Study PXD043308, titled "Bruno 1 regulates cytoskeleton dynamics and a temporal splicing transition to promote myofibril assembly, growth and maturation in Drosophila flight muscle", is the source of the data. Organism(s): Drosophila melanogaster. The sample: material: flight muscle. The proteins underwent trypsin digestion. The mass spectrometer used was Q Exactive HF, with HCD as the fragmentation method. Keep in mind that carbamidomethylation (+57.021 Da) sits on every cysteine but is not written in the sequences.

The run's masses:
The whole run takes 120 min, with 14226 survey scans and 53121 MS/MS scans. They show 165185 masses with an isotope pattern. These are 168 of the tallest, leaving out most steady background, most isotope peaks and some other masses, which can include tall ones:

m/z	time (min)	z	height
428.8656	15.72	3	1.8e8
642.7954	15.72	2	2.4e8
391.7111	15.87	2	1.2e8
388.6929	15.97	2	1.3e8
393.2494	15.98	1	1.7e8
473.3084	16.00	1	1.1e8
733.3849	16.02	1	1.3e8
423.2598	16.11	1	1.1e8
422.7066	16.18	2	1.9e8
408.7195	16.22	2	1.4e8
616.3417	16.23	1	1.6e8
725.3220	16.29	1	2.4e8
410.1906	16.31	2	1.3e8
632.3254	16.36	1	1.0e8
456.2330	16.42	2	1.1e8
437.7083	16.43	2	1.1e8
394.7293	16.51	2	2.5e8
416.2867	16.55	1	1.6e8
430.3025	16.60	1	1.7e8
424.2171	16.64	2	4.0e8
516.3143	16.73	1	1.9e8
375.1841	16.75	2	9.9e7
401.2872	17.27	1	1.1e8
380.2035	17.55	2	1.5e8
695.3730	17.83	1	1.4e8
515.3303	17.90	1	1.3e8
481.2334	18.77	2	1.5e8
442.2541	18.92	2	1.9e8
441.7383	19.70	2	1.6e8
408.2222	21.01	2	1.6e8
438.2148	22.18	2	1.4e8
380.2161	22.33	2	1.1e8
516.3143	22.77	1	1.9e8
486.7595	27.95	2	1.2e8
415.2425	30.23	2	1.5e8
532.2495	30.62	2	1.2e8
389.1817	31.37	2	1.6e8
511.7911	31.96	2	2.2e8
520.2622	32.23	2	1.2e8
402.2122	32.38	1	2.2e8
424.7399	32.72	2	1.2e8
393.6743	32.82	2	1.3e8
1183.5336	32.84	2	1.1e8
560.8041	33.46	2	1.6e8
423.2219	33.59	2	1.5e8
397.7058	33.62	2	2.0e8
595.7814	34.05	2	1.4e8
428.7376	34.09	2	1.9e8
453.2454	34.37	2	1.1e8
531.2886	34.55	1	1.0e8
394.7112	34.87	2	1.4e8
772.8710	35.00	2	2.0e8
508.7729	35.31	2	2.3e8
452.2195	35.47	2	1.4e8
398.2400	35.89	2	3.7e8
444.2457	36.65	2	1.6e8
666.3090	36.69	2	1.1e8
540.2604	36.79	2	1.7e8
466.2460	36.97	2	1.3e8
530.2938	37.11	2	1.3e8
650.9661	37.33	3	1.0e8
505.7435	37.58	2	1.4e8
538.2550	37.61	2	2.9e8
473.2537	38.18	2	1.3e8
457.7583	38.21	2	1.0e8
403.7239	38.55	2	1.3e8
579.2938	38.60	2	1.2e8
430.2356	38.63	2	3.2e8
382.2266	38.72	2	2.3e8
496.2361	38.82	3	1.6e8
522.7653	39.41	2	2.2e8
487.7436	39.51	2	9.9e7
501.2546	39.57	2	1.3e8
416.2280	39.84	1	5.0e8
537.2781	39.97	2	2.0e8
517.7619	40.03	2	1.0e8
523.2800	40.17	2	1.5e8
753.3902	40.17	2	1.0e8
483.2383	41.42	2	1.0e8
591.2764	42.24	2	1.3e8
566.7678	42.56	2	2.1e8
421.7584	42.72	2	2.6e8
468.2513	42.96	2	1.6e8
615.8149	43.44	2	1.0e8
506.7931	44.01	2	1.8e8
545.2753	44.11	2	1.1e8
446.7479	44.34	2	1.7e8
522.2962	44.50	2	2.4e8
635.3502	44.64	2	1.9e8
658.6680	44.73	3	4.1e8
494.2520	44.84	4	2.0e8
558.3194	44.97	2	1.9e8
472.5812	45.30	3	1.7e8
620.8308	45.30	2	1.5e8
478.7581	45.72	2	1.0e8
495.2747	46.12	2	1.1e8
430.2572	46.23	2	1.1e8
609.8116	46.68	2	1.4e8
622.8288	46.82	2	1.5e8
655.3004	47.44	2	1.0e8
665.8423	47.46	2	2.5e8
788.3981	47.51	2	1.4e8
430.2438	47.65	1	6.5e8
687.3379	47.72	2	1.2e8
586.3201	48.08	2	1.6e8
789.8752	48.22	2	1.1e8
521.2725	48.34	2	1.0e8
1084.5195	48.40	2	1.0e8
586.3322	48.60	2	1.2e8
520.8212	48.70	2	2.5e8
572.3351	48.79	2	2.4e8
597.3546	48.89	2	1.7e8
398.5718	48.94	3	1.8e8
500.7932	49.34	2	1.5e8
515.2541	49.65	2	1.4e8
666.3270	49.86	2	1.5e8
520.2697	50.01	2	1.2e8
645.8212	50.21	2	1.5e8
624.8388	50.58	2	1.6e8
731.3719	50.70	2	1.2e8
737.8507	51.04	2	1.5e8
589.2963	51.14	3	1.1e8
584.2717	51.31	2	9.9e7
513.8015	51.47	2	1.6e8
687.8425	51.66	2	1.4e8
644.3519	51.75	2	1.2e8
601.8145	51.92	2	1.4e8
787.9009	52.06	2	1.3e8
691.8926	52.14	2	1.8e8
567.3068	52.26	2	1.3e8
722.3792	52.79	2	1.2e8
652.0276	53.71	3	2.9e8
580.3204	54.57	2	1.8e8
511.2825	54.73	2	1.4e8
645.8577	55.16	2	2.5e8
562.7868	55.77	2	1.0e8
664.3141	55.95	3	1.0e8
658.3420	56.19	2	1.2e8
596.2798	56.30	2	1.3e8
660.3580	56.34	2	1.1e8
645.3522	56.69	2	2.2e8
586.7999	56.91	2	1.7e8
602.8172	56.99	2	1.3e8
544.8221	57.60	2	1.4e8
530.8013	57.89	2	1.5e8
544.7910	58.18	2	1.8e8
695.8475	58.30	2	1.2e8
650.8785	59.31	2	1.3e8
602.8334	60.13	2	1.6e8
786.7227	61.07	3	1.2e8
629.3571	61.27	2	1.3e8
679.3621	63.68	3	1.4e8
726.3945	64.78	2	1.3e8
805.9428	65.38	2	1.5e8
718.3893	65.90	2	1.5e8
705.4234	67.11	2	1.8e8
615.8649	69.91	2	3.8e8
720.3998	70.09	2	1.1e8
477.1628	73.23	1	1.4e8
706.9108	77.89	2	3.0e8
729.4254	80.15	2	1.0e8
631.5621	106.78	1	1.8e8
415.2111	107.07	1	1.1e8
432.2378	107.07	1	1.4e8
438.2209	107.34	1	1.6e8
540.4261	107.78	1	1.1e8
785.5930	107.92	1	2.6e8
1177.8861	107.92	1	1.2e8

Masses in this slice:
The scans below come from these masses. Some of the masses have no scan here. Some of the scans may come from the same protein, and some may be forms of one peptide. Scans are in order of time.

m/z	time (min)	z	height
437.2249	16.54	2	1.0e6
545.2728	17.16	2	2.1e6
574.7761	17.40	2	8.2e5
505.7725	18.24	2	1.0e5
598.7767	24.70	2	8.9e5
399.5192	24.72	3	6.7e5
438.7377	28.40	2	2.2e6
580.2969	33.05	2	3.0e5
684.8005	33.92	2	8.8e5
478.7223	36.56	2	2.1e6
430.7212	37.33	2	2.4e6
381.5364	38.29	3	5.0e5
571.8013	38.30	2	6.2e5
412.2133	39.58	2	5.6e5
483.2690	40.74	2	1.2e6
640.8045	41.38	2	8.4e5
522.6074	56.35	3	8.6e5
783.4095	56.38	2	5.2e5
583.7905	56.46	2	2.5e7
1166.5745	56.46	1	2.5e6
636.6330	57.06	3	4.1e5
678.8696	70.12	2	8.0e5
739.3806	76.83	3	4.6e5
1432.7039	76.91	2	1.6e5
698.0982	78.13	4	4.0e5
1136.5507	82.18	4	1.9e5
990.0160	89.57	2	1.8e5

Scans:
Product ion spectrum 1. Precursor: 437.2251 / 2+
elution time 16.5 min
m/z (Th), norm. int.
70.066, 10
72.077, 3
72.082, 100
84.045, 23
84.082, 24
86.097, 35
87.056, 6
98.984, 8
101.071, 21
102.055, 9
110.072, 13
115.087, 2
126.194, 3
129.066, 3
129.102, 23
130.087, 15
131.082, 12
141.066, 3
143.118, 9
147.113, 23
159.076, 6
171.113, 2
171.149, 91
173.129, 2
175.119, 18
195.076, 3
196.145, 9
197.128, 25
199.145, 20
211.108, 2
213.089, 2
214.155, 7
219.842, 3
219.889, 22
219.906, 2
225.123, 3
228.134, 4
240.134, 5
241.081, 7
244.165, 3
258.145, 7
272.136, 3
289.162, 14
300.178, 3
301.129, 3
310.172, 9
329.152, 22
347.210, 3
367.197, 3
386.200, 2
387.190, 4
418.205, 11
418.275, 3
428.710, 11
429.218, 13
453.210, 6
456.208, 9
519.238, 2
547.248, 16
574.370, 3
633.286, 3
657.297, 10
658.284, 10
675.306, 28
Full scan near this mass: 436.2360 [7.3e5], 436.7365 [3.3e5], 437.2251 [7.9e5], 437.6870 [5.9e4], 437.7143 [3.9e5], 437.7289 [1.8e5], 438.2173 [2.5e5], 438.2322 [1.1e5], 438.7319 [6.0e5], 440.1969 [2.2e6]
Labelled peaks: 72.082 [imm. V]; 84.045 [imm. E-18]; 87.056 [imm. N]; 101.071 [imm. Q]; 102.055 [imm. E]; 171.149 [a2]; 175.119 [y1]; 199.145 [b2]; 228.134 [int. VQ]; 272.136 [y2-17]; 289.162 [y2]; 329.152 [y5-18(2+)]; 418.205 [y3]; 428.710 [precursor-17(2+)]; 547.248 [y4]; 657.297 [y5-18]; 658.284 [y5-17]; 675.306 [y5]
Proposed peptides:
1. VVQEENR [confident]

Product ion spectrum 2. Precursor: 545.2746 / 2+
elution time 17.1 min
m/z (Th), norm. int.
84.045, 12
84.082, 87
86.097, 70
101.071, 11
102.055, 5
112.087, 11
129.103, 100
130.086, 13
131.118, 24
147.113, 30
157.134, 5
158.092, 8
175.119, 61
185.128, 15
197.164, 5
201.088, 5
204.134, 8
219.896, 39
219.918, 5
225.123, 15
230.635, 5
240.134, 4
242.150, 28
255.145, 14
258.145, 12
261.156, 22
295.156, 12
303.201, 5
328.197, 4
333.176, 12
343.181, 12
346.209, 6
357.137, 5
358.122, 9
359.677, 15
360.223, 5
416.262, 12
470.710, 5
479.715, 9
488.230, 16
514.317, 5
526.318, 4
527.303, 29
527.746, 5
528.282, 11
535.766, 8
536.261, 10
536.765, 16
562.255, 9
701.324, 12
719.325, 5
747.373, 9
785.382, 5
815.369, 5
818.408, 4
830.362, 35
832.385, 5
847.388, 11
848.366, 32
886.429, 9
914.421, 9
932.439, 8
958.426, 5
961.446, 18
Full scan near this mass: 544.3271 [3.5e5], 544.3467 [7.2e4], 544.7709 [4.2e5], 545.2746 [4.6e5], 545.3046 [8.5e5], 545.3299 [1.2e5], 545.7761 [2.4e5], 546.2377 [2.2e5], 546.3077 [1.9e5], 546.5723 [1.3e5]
Labelled peaks: 84.045 [imm. E-18]; 84.082 [imm. K-17]; 86.097 [imm. L/I]; 101.071 [imm. Q]; 102.055 [imm. E]; 129.103 [y1-18]; 130.086 [y1-17]; 147.113 [y1]; 258.145 [y2-17]; 328.197 [y3-18]; 346.209 [y3]; 536.765 [precursor-17(2+)]; 719.325 [y6]; 830.362 [y7-18]; 848.366 [y7]; 961.446 [y8]
Proposed peptides:
1. KLEEDEAQK [confident]

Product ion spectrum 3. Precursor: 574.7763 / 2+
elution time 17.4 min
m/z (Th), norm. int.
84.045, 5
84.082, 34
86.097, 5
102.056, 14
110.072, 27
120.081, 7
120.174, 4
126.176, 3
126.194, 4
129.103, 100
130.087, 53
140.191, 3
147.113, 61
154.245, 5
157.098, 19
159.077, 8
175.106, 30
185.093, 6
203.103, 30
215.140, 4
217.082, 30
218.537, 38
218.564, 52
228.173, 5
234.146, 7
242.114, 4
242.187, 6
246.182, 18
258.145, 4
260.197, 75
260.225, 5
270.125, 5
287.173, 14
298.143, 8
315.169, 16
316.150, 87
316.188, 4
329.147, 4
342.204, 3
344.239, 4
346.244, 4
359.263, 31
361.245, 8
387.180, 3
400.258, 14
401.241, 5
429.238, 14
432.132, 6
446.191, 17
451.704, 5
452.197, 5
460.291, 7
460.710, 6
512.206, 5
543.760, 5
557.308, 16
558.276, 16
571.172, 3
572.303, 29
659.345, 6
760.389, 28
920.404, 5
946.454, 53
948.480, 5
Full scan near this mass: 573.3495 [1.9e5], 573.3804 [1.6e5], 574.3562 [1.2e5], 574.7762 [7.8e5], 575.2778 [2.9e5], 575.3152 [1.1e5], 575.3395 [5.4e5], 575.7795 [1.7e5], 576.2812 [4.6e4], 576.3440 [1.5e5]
Labelled peaks: 84.045 [imm. E-18]; 84.082 [imm. K-17]; 102.056 [imm. E]; 129.103 [y1-18]; 130.087 [y1-17]; 147.113 [y1]; 175.106 [a2]; 185.093 [b2-18]; 203.103 [b2]; 242.114 [b3-18]; 258.145 [y2-18]; 329.147 [int. QAE]; 572.303 [y5]; 659.345 [y6]; 760.389 [y7]; 946.454 [y9]
Proposed peptides:
1. TTGETSPQAEK [confident]

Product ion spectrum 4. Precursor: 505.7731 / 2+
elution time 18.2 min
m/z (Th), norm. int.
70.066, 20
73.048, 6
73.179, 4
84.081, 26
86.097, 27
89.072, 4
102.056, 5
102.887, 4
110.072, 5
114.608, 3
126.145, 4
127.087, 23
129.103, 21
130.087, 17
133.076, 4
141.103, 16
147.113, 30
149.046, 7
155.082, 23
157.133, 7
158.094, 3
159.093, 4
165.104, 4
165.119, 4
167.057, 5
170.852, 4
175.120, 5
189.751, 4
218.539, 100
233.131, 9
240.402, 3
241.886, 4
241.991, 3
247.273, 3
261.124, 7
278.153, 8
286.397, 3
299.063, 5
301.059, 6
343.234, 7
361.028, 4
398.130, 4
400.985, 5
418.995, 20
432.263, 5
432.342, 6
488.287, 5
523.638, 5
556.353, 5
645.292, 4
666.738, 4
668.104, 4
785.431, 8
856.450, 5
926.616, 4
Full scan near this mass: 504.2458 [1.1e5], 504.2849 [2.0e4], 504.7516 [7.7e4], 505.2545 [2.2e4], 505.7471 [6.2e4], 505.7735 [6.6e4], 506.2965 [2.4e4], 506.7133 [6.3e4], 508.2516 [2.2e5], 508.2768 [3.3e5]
Labelled peaks: 70.066 [imm. P]; 84.081 [imm. K-17]; 127.087 [a2]; 129.103 [y1-18]; 130.087 [y1-17]; 147.113 [y1]; 155.082 [b2]; 556.353 [y5]; 785.431 [y8]; 856.450 [y9]
Proposed peptides:
1. GPAGGDVGRPK [tentative]

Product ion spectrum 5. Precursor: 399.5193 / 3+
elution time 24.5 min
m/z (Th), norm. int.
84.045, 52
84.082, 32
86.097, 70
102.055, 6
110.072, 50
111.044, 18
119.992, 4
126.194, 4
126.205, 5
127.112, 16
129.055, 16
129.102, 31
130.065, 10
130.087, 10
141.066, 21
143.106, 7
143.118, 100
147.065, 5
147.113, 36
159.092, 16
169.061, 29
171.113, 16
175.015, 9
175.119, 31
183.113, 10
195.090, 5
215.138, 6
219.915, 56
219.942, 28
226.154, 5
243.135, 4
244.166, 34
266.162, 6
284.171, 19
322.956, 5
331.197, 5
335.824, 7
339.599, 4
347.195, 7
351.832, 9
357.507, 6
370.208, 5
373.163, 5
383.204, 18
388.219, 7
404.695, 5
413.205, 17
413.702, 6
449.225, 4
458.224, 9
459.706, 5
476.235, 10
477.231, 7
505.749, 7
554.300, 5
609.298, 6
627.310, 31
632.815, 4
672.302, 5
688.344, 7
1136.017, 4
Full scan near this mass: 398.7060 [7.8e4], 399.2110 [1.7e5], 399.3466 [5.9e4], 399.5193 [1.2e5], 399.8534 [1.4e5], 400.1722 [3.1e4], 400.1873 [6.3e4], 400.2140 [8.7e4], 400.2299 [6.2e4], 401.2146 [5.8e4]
Labelled peaks: 84.045 [imm. E-18]; 84.082 [imm. K-17]; 102.055 [a1]; 110.072 [imm. H]; 129.102 [y1-18]; 130.087 [y1-17]; 147.113 [y1]; 159.092 [imm. W]; 169.061 [b2-18]; 226.154 [y2-18]; 244.166 [y2]; 331.197 [y3]; 370.208 [y4-18]; 388.219 [y4]; 404.695 [y7-17(2+)]; 413.205 [y7(2+)]; 477.231 [y9(2+)]; 505.749 [y10(2+)]; 688.344 [y6]
Proposed peptides:
1. EGGGAHNWGSPK [confident]

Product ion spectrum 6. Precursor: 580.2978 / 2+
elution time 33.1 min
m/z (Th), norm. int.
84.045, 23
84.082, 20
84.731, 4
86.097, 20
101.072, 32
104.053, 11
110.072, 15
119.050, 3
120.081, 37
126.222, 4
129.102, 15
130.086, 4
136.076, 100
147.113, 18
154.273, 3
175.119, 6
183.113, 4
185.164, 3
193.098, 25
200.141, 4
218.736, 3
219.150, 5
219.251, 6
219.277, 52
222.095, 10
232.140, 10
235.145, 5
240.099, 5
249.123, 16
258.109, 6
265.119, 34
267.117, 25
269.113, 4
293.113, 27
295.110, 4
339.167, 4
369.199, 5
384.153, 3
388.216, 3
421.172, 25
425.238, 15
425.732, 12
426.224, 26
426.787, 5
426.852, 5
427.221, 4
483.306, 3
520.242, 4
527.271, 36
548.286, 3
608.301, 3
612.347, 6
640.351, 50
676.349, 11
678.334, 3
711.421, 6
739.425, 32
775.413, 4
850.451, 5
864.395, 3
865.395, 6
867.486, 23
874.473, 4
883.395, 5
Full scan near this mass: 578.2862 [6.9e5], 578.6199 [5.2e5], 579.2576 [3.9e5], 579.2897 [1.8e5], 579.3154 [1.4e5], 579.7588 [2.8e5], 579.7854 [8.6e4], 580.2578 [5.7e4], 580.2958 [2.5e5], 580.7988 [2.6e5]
Labelled peaks: 84.045 [imm. E-18]; 86.097 [imm. L/I]; 101.072 [imm. Q]; 110.072 [imm. H]; 136.076 [imm. Y]; 175.119 [y1]; 232.140 [y2]; 240.099 [int. EQ-18]; 258.109 [int. EQ]; 265.119 [a2]; 293.113 [b2]; 369.199 [y3]; 421.172 [b3]; 425.238 [y8-18(2+)]; 425.732 [y8-17(2+)]; 426.224 [y4]; 520.242 [b4]; 527.271 [y5]; 640.351 [y6]; 739.425 [y7]; 850.451 [y8-17]; 867.486 [y8]
Proposed peptides:
1. YEQVLTGHGR [confident]

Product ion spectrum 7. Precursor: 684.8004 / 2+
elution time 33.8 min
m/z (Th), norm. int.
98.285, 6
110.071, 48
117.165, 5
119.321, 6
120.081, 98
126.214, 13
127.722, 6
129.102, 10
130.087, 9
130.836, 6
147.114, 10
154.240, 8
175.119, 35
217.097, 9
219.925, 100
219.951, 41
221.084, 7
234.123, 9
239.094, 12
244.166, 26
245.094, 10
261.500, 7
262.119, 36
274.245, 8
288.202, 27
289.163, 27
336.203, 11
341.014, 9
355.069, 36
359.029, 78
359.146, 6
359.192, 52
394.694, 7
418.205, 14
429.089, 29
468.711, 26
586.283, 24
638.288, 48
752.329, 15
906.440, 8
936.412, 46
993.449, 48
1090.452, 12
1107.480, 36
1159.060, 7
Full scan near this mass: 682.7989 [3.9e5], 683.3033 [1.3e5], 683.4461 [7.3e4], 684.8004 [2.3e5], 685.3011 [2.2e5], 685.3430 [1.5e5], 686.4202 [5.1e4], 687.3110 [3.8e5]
Labelled peaks: 120.081 [imm. F]; 175.119 [y1]; 234.123 [a2]; 245.094 [b2-17]; 262.119 [b2]; 289.163 [y2]; 418.205 [y3]; 468.711 [y8(2+)]; 638.288 [y5]; 752.329 [y6]; 936.412 [y8]; 1090.452 [y10-17]; 1107.480 [y10]
Proposed peptides:
1. FNNGPSNGYENR [confident]

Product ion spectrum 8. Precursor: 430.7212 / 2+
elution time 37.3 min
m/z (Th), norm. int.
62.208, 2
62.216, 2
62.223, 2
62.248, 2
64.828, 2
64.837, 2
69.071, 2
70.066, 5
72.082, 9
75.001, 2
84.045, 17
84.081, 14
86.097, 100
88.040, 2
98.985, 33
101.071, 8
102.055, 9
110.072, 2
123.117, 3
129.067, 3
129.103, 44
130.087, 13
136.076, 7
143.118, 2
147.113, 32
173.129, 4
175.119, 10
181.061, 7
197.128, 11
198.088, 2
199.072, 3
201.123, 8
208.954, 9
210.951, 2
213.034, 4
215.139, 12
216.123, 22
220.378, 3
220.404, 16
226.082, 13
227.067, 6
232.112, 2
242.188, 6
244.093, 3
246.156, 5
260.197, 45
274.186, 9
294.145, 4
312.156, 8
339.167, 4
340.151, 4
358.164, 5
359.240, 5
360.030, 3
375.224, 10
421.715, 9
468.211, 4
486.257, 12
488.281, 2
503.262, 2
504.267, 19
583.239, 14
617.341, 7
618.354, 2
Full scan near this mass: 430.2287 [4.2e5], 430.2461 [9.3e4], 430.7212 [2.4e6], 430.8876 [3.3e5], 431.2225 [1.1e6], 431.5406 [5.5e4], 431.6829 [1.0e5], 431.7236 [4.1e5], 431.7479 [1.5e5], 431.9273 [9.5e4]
Labelled peaks: 84.045 [imm. E-18]; 84.081 [imm. K-17]; 86.097 [imm. L/I]; 88.040 [imm. D]; 101.071 [a1]; 102.055 [imm. E]; 129.103 [y1-18]; 130.087 [y1-17]; 147.113 [y1]; 226.082 [b2-18]; 227.067 [b2-17]; 242.188 [y2-18]; 244.093 [b2]; 260.197 [y2]; 339.167 [b3-18]; 340.151 [b3-17]; 358.164 [int. DIE]; 375.224 [y3]; 421.715 [precursor-18(2+)]; 468.211 [b4-18]; 486.257 [y4-18]; 504.267 [y4]; 583.239 [b5-18]
Proposed peptides:
1. QDIEDLK [confident]

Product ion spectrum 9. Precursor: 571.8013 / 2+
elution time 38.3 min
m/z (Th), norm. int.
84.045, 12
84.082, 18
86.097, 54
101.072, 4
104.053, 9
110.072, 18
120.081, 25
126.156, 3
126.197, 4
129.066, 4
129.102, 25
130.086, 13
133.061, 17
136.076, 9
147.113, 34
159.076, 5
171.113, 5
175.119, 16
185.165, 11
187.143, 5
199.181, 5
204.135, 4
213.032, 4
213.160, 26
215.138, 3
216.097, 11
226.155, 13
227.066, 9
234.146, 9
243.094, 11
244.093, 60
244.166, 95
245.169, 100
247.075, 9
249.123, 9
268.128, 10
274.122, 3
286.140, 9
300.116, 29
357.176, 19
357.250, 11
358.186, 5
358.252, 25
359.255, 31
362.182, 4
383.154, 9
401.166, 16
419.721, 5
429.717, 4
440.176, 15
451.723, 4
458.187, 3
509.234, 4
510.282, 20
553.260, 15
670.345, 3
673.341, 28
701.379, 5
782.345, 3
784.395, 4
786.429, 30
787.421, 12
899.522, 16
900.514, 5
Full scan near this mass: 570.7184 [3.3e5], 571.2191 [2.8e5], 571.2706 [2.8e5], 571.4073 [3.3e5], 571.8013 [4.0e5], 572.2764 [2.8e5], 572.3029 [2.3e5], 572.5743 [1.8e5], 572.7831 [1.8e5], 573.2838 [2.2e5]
Labelled peaks: 84.045 [imm. Q-17]; 86.097 [imm. L/I]; 101.072 [imm. Q]; 110.072 [imm. H]; 136.076 [imm. Y]; 175.119 [y1]; 216.097 [a2]; 227.066 [b2-17]; 244.093 [b2]; 357.176 [b3]; 510.282 [y4]; 673.341 [y5]; 786.429 [y6]; 899.522 [y7]
Proposed peptides:
1. DQIIYPHTR [confident]

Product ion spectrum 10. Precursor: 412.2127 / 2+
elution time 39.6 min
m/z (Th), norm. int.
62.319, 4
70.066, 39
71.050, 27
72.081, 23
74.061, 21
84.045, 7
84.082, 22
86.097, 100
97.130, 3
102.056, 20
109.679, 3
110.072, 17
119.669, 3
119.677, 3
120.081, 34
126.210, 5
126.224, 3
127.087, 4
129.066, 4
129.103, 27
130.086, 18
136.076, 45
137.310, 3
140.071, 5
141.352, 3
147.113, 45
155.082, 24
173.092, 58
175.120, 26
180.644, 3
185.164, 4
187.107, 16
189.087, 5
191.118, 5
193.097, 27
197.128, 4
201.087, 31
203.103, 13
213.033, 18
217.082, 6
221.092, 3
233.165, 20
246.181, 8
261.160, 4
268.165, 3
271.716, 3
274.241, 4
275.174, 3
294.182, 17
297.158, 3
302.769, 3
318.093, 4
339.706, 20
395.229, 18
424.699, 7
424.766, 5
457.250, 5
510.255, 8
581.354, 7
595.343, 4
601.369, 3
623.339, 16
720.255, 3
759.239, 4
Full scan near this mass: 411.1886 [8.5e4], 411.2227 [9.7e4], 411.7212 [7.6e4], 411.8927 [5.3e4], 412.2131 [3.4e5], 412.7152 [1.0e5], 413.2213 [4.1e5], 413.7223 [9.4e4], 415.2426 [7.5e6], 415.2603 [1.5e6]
Labelled peaks: 74.061 [imm. T]; 84.045 [imm. E-18]; 84.082 [imm. K-17]; 86.097 [imm. L/I]; 102.056 [imm. E]; 120.081 [imm. F]; 129.103 [y1-18]; 130.086 [y1-17]; 147.113 [y1]; 173.092 [a2]; 201.087 [b2]; 294.182 [y2]; 395.229 [y3]; 510.255 [y4]; 623.339 [y5]
Proposed peptides:
1. AELDTFK [confident]

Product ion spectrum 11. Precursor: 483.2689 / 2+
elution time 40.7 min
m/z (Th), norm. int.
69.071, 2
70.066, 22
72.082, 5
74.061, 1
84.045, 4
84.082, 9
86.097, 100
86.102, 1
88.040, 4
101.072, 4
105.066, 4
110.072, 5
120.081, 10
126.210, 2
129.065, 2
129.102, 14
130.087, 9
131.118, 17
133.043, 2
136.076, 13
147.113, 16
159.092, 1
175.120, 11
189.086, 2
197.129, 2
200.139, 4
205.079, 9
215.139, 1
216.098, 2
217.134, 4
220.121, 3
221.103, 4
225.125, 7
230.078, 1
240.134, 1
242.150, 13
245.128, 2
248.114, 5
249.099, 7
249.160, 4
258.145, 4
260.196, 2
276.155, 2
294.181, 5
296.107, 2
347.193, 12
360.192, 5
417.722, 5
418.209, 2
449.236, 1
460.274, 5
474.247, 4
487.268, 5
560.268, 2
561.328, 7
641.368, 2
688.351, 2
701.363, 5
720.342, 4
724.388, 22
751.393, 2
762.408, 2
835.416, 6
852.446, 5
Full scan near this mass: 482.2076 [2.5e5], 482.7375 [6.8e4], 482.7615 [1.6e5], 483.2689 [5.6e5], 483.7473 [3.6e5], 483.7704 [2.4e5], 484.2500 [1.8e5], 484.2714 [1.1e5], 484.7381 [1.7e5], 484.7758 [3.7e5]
Labelled peaks: 74.061 [imm. T]; 84.045 [imm. E-18]; 84.082 [imm. K-17]; 86.097 [imm. L/I]; 101.072 [imm. Q]; 129.102 [y1-18]; 130.087 [y1-17]; 136.076 [imm. Y]; 147.113 [y1]; 197.129 [int. TI-18]; 215.139 [int. TI]; 225.125 [b2-17]; 242.150 [b2]; 258.145 [y2-18]; 276.155 [y2]; 347.193 [y3]; 417.722 [y7-18(2+)]; 418.209 [y7-17(2+)]; 449.236 [int. YTIA]; 460.274 [y4]; 561.328 [y5]; 724.388 [y6]; 835.416 [y7-17]; 852.446 [y7]
Proposed peptides:
1. IQYTIAEK [confident]

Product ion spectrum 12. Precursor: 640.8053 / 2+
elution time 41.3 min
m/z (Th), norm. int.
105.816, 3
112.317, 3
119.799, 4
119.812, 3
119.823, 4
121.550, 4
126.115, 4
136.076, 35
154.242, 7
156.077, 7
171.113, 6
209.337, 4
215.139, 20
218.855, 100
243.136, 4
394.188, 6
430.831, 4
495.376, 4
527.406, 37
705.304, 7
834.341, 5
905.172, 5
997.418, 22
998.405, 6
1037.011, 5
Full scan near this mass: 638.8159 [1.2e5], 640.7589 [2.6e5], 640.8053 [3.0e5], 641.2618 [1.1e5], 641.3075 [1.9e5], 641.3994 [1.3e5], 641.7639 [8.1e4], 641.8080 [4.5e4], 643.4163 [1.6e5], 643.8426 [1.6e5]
Labelled peaks: 136.076 [imm. Y]; 171.113 [b2]; 705.304 [y6]; 834.341 [y7]; 997.418 [y8]
Proposed peptides:
1. IGIYEGDQEEK [fairly confident]

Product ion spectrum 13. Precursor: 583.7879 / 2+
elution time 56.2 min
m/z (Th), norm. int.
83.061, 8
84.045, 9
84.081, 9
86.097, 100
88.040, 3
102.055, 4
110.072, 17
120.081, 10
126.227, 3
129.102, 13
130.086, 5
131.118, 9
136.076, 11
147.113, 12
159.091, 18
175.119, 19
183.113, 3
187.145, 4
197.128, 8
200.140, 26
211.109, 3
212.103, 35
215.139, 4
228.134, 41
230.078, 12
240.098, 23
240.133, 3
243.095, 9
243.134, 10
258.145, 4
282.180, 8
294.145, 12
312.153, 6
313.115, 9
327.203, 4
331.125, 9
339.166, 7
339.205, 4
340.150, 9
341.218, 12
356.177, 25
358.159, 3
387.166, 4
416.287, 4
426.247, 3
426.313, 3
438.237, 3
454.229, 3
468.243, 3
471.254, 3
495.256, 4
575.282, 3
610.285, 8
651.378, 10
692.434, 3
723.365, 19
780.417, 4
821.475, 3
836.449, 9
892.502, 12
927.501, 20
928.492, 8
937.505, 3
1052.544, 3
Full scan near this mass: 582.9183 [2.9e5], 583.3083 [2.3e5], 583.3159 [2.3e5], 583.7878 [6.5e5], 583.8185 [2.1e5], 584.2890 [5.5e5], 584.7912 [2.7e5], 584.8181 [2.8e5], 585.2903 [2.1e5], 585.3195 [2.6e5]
Labelled peaks: 84.081 [imm. K-17]; 86.097 [imm. L/I]; 88.040 [a1]; 120.081 [imm. F]; 129.102 [y1-18]; 130.086 [y1-17]; 147.113 [y1]; 230.078 [b2]; 313.115 [b3-18]; 331.125 [b3]; 495.256 [y4]; 610.285 [y5]; 723.365 [y6]; 836.449 [y7]; 937.505 [y8]
Proposed peptides:
1. DNTILDSFNK [confident]
Probably mixed in: ICAEYIVGLK/2 at m/z 583.32, with 416.287 [y4]; 692.434 [y6]; 821.475 [y7]; 1052.544 [y9]

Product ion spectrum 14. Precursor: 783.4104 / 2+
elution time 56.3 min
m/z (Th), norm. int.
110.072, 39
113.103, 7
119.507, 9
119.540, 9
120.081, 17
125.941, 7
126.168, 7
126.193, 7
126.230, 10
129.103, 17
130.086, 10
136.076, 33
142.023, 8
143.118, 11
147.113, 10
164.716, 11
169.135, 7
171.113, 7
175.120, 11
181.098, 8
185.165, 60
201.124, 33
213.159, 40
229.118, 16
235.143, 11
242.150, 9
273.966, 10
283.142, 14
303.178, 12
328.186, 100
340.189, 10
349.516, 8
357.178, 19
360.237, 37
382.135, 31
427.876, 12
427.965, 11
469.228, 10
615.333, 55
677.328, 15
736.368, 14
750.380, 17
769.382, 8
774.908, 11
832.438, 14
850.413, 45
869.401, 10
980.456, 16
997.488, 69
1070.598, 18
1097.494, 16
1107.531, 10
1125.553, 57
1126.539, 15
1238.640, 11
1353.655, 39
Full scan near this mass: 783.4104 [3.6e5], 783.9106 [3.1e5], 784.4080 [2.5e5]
Labelled peaks: 120.081 [imm. F]; 129.103 [y1-18]; 130.086 [y1-17]; 147.113 [y1]; 185.165 [a2]; 201.124 [int. DI-28]; 213.159 [b2]; 229.118 [int. DI]; 242.150 [int. IQ]; 328.186 [b3]; 357.178 [int. DIQ]; 360.237 [y3]; 677.328 [y11(2+)]; 736.368 [y6]; 774.908 [precursor-17(2+)]; 850.413 [y7]; 980.456 [y8-17]; 997.488 [y8]; 1107.531 [y9-18]; 1125.553 [y9]; 1238.640 [y10]; 1353.655 [y11]
Proposed peptides:
1. IVDIQFNFNDGRK [confident]

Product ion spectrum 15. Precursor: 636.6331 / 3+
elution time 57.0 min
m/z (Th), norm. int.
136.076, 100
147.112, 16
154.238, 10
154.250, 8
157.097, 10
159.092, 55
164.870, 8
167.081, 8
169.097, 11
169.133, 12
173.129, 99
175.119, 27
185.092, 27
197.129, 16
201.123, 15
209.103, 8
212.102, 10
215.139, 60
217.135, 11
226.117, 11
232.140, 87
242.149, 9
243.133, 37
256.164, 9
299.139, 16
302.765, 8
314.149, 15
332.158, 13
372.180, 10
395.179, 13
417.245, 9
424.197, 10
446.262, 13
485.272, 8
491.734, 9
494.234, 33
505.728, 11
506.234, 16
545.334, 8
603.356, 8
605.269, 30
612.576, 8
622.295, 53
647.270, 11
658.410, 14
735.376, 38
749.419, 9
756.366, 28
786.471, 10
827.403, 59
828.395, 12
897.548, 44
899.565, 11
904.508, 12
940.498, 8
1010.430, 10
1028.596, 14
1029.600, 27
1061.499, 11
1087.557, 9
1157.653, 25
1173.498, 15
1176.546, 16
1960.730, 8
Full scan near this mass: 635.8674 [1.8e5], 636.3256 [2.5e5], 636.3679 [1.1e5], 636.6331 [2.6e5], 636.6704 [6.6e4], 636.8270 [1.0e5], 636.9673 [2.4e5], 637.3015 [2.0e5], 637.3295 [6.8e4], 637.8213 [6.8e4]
Labelled peaks: 136.076 [imm. Y]; 159.092 [imm. W]; 173.129 [a2]; 175.119 [y1]; 201.123 [b2]; 209.103 [int. AH]; 232.140 [y2]; 242.149 [int. LQ]; 395.179 [int. WAH]; 424.197 [b7(2+)]; 494.234 [y4]; 505.728 [b8(2+)]; 605.269 [y5-17]; 622.295 [y5]; 735.376 [y6]; 1010.430 [b8]; 1061.499 [y8]; 1173.498 [b9]; 1176.546 [y9]
Proposed peptides:
1. SLWAHHDYYLQFDGR [confident]
Probably mixed in: IEELQLVVAEK/2 at m/z 635.87, with 147.112 [y1]; 243.133 [b2]; 446.262 [y4]; 658.410 [y6]; 786.471 [y7]; 1028.596 [y9]

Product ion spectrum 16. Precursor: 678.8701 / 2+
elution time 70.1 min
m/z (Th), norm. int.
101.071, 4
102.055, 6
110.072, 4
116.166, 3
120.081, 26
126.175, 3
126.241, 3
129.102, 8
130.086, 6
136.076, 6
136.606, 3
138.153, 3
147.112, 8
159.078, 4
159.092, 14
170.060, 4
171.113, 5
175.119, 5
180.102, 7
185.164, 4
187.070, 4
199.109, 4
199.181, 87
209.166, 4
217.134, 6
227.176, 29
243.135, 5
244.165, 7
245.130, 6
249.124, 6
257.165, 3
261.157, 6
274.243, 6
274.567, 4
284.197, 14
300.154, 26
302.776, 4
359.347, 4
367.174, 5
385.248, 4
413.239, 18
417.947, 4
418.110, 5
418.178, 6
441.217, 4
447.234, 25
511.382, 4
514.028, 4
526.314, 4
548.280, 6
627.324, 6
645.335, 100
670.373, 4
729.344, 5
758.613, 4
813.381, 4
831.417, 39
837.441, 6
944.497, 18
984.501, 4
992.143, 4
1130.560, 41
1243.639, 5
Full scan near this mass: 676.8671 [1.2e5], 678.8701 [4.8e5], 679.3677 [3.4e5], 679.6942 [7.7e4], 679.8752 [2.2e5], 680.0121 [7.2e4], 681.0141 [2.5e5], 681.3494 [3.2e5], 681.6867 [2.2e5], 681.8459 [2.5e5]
Labelled peaks: 102.055 [imm. E]; 129.102 [y1-18]; 130.086 [y1-17]; 147.112 [y1]; 159.092 [imm. W]; 171.113 [int. LG]; 187.070 [int. GE]; 199.109 [int. PT]; 199.181 [a2]; 209.166 [b2-18]; 227.176 [b2]; 243.135 [int. EL]; 261.157 [y3]; 284.197 [b3]; 300.154 [int. LGE]; 413.239 [b4]; 447.234 [y4]; 548.280 [y5]; 627.324 [y6-18]; 645.335 [y6]; 831.417 [y7]; 944.497 [y8]; 1130.560 [y10]; 1243.639 [y11]
Proposed peptides:
1. ILGELWPTWGGK [confident]

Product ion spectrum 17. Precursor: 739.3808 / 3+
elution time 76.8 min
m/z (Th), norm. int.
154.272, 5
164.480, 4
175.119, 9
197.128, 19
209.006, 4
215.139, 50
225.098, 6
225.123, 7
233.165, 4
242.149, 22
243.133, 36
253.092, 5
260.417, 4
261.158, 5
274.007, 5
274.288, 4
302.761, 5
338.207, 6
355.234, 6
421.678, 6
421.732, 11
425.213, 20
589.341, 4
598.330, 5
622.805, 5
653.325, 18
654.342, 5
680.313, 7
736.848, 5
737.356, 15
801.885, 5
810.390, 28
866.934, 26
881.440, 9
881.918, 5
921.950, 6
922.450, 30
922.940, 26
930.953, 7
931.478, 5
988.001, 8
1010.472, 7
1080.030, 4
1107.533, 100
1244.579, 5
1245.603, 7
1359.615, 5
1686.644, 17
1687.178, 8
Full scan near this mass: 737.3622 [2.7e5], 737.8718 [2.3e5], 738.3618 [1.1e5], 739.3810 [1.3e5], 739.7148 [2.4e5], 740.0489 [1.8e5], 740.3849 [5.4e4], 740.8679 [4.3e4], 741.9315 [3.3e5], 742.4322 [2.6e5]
Labelled peaks: 175.119 [y1]; 215.139 [a2]; 225.098 [int. DH-28]; 225.123 [b2-18]; 233.165 [int. LF-28]; 242.149 [int. IQ]; 243.133 [b2]; 253.092 [int. DH]; 261.158 [int. LF]; 338.207 [b3-18]; 355.234 [int. LIQ]; 425.213 [y3]; 622.805 [y10(2+)]; 653.325 [y5]; 680.313 [y11(2+)]; 736.848 [y12(2+)]; 801.885 [y13-17(2+)]; 810.390 [y13(2+)]; 866.934 [y14(2+)]; 881.440 [y7]; 921.950 [y15-18(2+)]; 922.450 [y15-17(2+)]; 930.953 [y15(2+)]; 931.478 [b16-17(2+)]; 1010.472 [y8]; 1107.533 [y9]; 1244.579 [y10]; 1359.615 [y11]
Proposed peptides:
1. ELIQLFLDHPELDIDSYR [confident]

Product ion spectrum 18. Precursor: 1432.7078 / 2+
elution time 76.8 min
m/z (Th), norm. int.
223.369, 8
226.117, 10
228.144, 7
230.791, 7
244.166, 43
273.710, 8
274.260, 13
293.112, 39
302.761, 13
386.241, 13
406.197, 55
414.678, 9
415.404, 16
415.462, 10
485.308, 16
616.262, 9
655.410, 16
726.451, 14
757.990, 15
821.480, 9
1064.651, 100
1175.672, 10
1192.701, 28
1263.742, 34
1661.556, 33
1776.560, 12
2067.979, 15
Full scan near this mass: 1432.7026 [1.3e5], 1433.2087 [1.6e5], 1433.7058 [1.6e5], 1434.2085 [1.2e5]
Labelled peaks: 226.117 [int. QP]; 244.166 [y2]; 293.112 [b2]; 386.241 [y4]; 406.197 [b3]; 485.308 [y5]; 655.410 [y7]; 726.451 [y8]; 1064.651 [y11]; 1175.672 [y12-17]; 1192.701 [y12]; 1263.742 [y13]
Proposed peptides:
1. YELLFMDDDDSSGLAQPQIAAVVAAPK [fairly confident]

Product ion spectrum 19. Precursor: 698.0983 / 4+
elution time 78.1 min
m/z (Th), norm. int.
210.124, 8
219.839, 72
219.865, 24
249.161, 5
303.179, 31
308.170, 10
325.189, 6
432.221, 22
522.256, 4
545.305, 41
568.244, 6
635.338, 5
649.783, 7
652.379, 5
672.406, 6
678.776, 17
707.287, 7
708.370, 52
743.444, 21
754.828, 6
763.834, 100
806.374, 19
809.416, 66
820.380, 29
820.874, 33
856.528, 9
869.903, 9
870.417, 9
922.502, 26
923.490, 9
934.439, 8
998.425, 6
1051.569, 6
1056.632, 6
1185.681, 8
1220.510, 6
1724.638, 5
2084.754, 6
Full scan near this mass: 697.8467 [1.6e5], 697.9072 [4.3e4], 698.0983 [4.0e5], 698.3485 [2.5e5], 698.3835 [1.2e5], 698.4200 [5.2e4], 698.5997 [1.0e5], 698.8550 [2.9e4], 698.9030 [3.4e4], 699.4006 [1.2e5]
Labelled peaks: 303.179 [y2]; 308.170 [b3]; 432.221 [y3]; 545.305 [y4]; 568.244 [b10(2+)]; 649.783 [b11(2+)]; 708.370 [y5]; 754.828 [b13-18(2+)]; 763.834 [b13(2+)]; 809.416 [y6]; 820.380 [b14(2+)]; 820.874 [b14(2+) iso1]; 869.903 [b15(2+)]; 922.502 [y7]; 998.425 [b9]
Proposed peptides:
1. LGHSDEDLMHYLDIVQLTYLEQR picked at isotope +1 [confident]

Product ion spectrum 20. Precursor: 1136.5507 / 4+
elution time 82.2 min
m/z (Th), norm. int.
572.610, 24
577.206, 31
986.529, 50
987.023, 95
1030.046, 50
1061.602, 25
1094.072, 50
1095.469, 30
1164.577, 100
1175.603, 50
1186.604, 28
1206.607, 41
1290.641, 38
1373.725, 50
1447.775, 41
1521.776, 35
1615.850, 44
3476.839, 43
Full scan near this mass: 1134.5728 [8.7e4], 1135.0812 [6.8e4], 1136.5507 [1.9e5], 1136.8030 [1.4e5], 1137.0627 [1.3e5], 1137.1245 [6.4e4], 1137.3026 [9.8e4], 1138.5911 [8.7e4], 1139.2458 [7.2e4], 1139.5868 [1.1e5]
Labelled peaks: 986.529 [y17(2+)]; 987.023 [y17(2+) iso1]; 1030.046 [y18(2+)]; 1094.072 [y20(2+)]; 1175.603 [y21(2+)]
Proposed peptides:
1. NLTDENAPDVYSCMQLLLDYGASPNIVDQGEFTPLHHVLR picked at isotope +1 [tentative]

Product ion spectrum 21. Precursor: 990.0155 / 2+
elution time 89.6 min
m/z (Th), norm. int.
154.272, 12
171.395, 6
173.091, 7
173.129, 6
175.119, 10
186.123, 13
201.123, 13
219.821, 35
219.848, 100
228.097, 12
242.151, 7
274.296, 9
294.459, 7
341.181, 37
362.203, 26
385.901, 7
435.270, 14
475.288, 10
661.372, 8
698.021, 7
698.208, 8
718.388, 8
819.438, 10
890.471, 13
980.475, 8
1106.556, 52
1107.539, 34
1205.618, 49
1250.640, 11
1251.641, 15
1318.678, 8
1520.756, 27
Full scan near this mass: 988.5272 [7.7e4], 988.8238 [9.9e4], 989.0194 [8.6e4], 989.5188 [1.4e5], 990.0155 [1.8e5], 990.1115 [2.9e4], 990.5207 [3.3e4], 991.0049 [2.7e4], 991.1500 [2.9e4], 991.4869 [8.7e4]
Labelled peaks: 173.091 [int. AT]; 201.123 [y2-17]; 228.097 [b3-18]; 341.181 [b4-18]; 362.203 [y4]; 475.288 [y5]; 661.372 [y6]; 718.388 [y7]; 819.438 [y8]; 890.471 [y9]; 1106.556 [y11]; 1205.618 [y12]; 1520.756 [y15]
Proposed peptides:
1. SASLVDSLVSEATGWLGSAK picked at isotope +1 [confident]

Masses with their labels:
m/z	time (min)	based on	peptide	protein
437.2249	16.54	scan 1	VVQEENR	Ccdc6
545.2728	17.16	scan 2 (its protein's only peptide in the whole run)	KLEEDEAQK	Dera (rests on one peptide)
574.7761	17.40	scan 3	TTGETSPQAEK	FI06040p (B5RIY3)
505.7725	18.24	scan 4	GPAGGDVGRPK (uncertain)	FI06040p (B5RIY3), if the peptide is right
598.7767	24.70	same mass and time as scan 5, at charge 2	EGGGAHNWGSPK	FI06040p (B5RIY3)
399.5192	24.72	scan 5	EGGGAHNWGSPK	FI06040p (B5RIY3)
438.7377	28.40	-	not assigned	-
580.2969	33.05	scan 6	YEQVLTGHGR	pain
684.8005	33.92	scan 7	FNNGPSNGYENR	FI06040p (B5RIY3)
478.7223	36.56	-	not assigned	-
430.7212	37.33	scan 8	QDIEDLK	FI06040p (B5RIY3)
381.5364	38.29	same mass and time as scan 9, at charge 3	DQIIYPHTR	Abcd3
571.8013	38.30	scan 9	DQIIYPHTR	Abcd3
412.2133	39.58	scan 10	AELDTFK	Ccdc6
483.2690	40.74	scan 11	IQYTIAEK	Abcd3
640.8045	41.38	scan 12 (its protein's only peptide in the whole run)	IGIYEGDQEEK	wdp (rests on one peptide)
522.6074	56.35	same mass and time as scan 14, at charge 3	IVDIQFNFNDGRK	FI06040p (B5RIY3)
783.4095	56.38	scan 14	IVDIQFNFNDGRK	FI06040p (B5RIY3)
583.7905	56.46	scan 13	DNTILDSFNK	Sap47
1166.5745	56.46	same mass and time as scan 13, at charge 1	DNTILDSFNK	Sap47
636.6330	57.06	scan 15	SLWAHHDYYLQFDGR	Abcd3
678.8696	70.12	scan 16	ILGELWPTWGGK	Abcd3
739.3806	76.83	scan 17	ELIQLFLDHPELDIDSYR	pain
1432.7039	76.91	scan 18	YELLFMDDDDSSGLAQPQIAAVVAAPK	FI06040p (B5RIY3)
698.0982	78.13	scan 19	LGHSDEDLMHYLDIVQLTYLEQR picked at isotope +1	Abcd3
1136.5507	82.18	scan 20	NLTDENAPDVYSCMQLLLDYGASPNIVDQGEFTPLHHVLR picked at isotope +1 (uncertain)	pain, if the peptide is right
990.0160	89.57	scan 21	SASLVDSLVSEATGWLGSAK picked at isotope +1	Sap47

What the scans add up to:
- Scans 1 and 10: 2 peptides of AT08590p (Ccdc6, Q8IHE7). These scans cover residues 82-88 and 93-99 of its 571 residues.
- Scans 3, 5, 7, 8, 14 and 18: 6 peptides of FI06040p (CG11844-RB, B5RIY3). These scans cover residues 48-74, 205-234, 324-336 and 411-422 of its 451 residues. Scan 4 may belong here too.
- Scans 6 and 17: 2 peptides of Transient receptor potential cation channel protein painless (pain, Q9W0Y6). These scans cover residues 174-191 and 760-769 of its 913 residues. Scan 20 may belong here too.
- Scans 9, 11, 15, 16 and 19: 5 peptides of ATP-binding cassette sub-family D member 3 (Abcd3, Q9VWC8). These scans cover residues 46-53, 491-502, 527-535, 541-563 and 634-648 of its 665 residues.
- Scans 13 and 21: 2 peptides of Synapse-associated protein of 47 kDa (Sap47, Q960T2). These scans cover residues 76-95 and 236-245 of its 551 residues.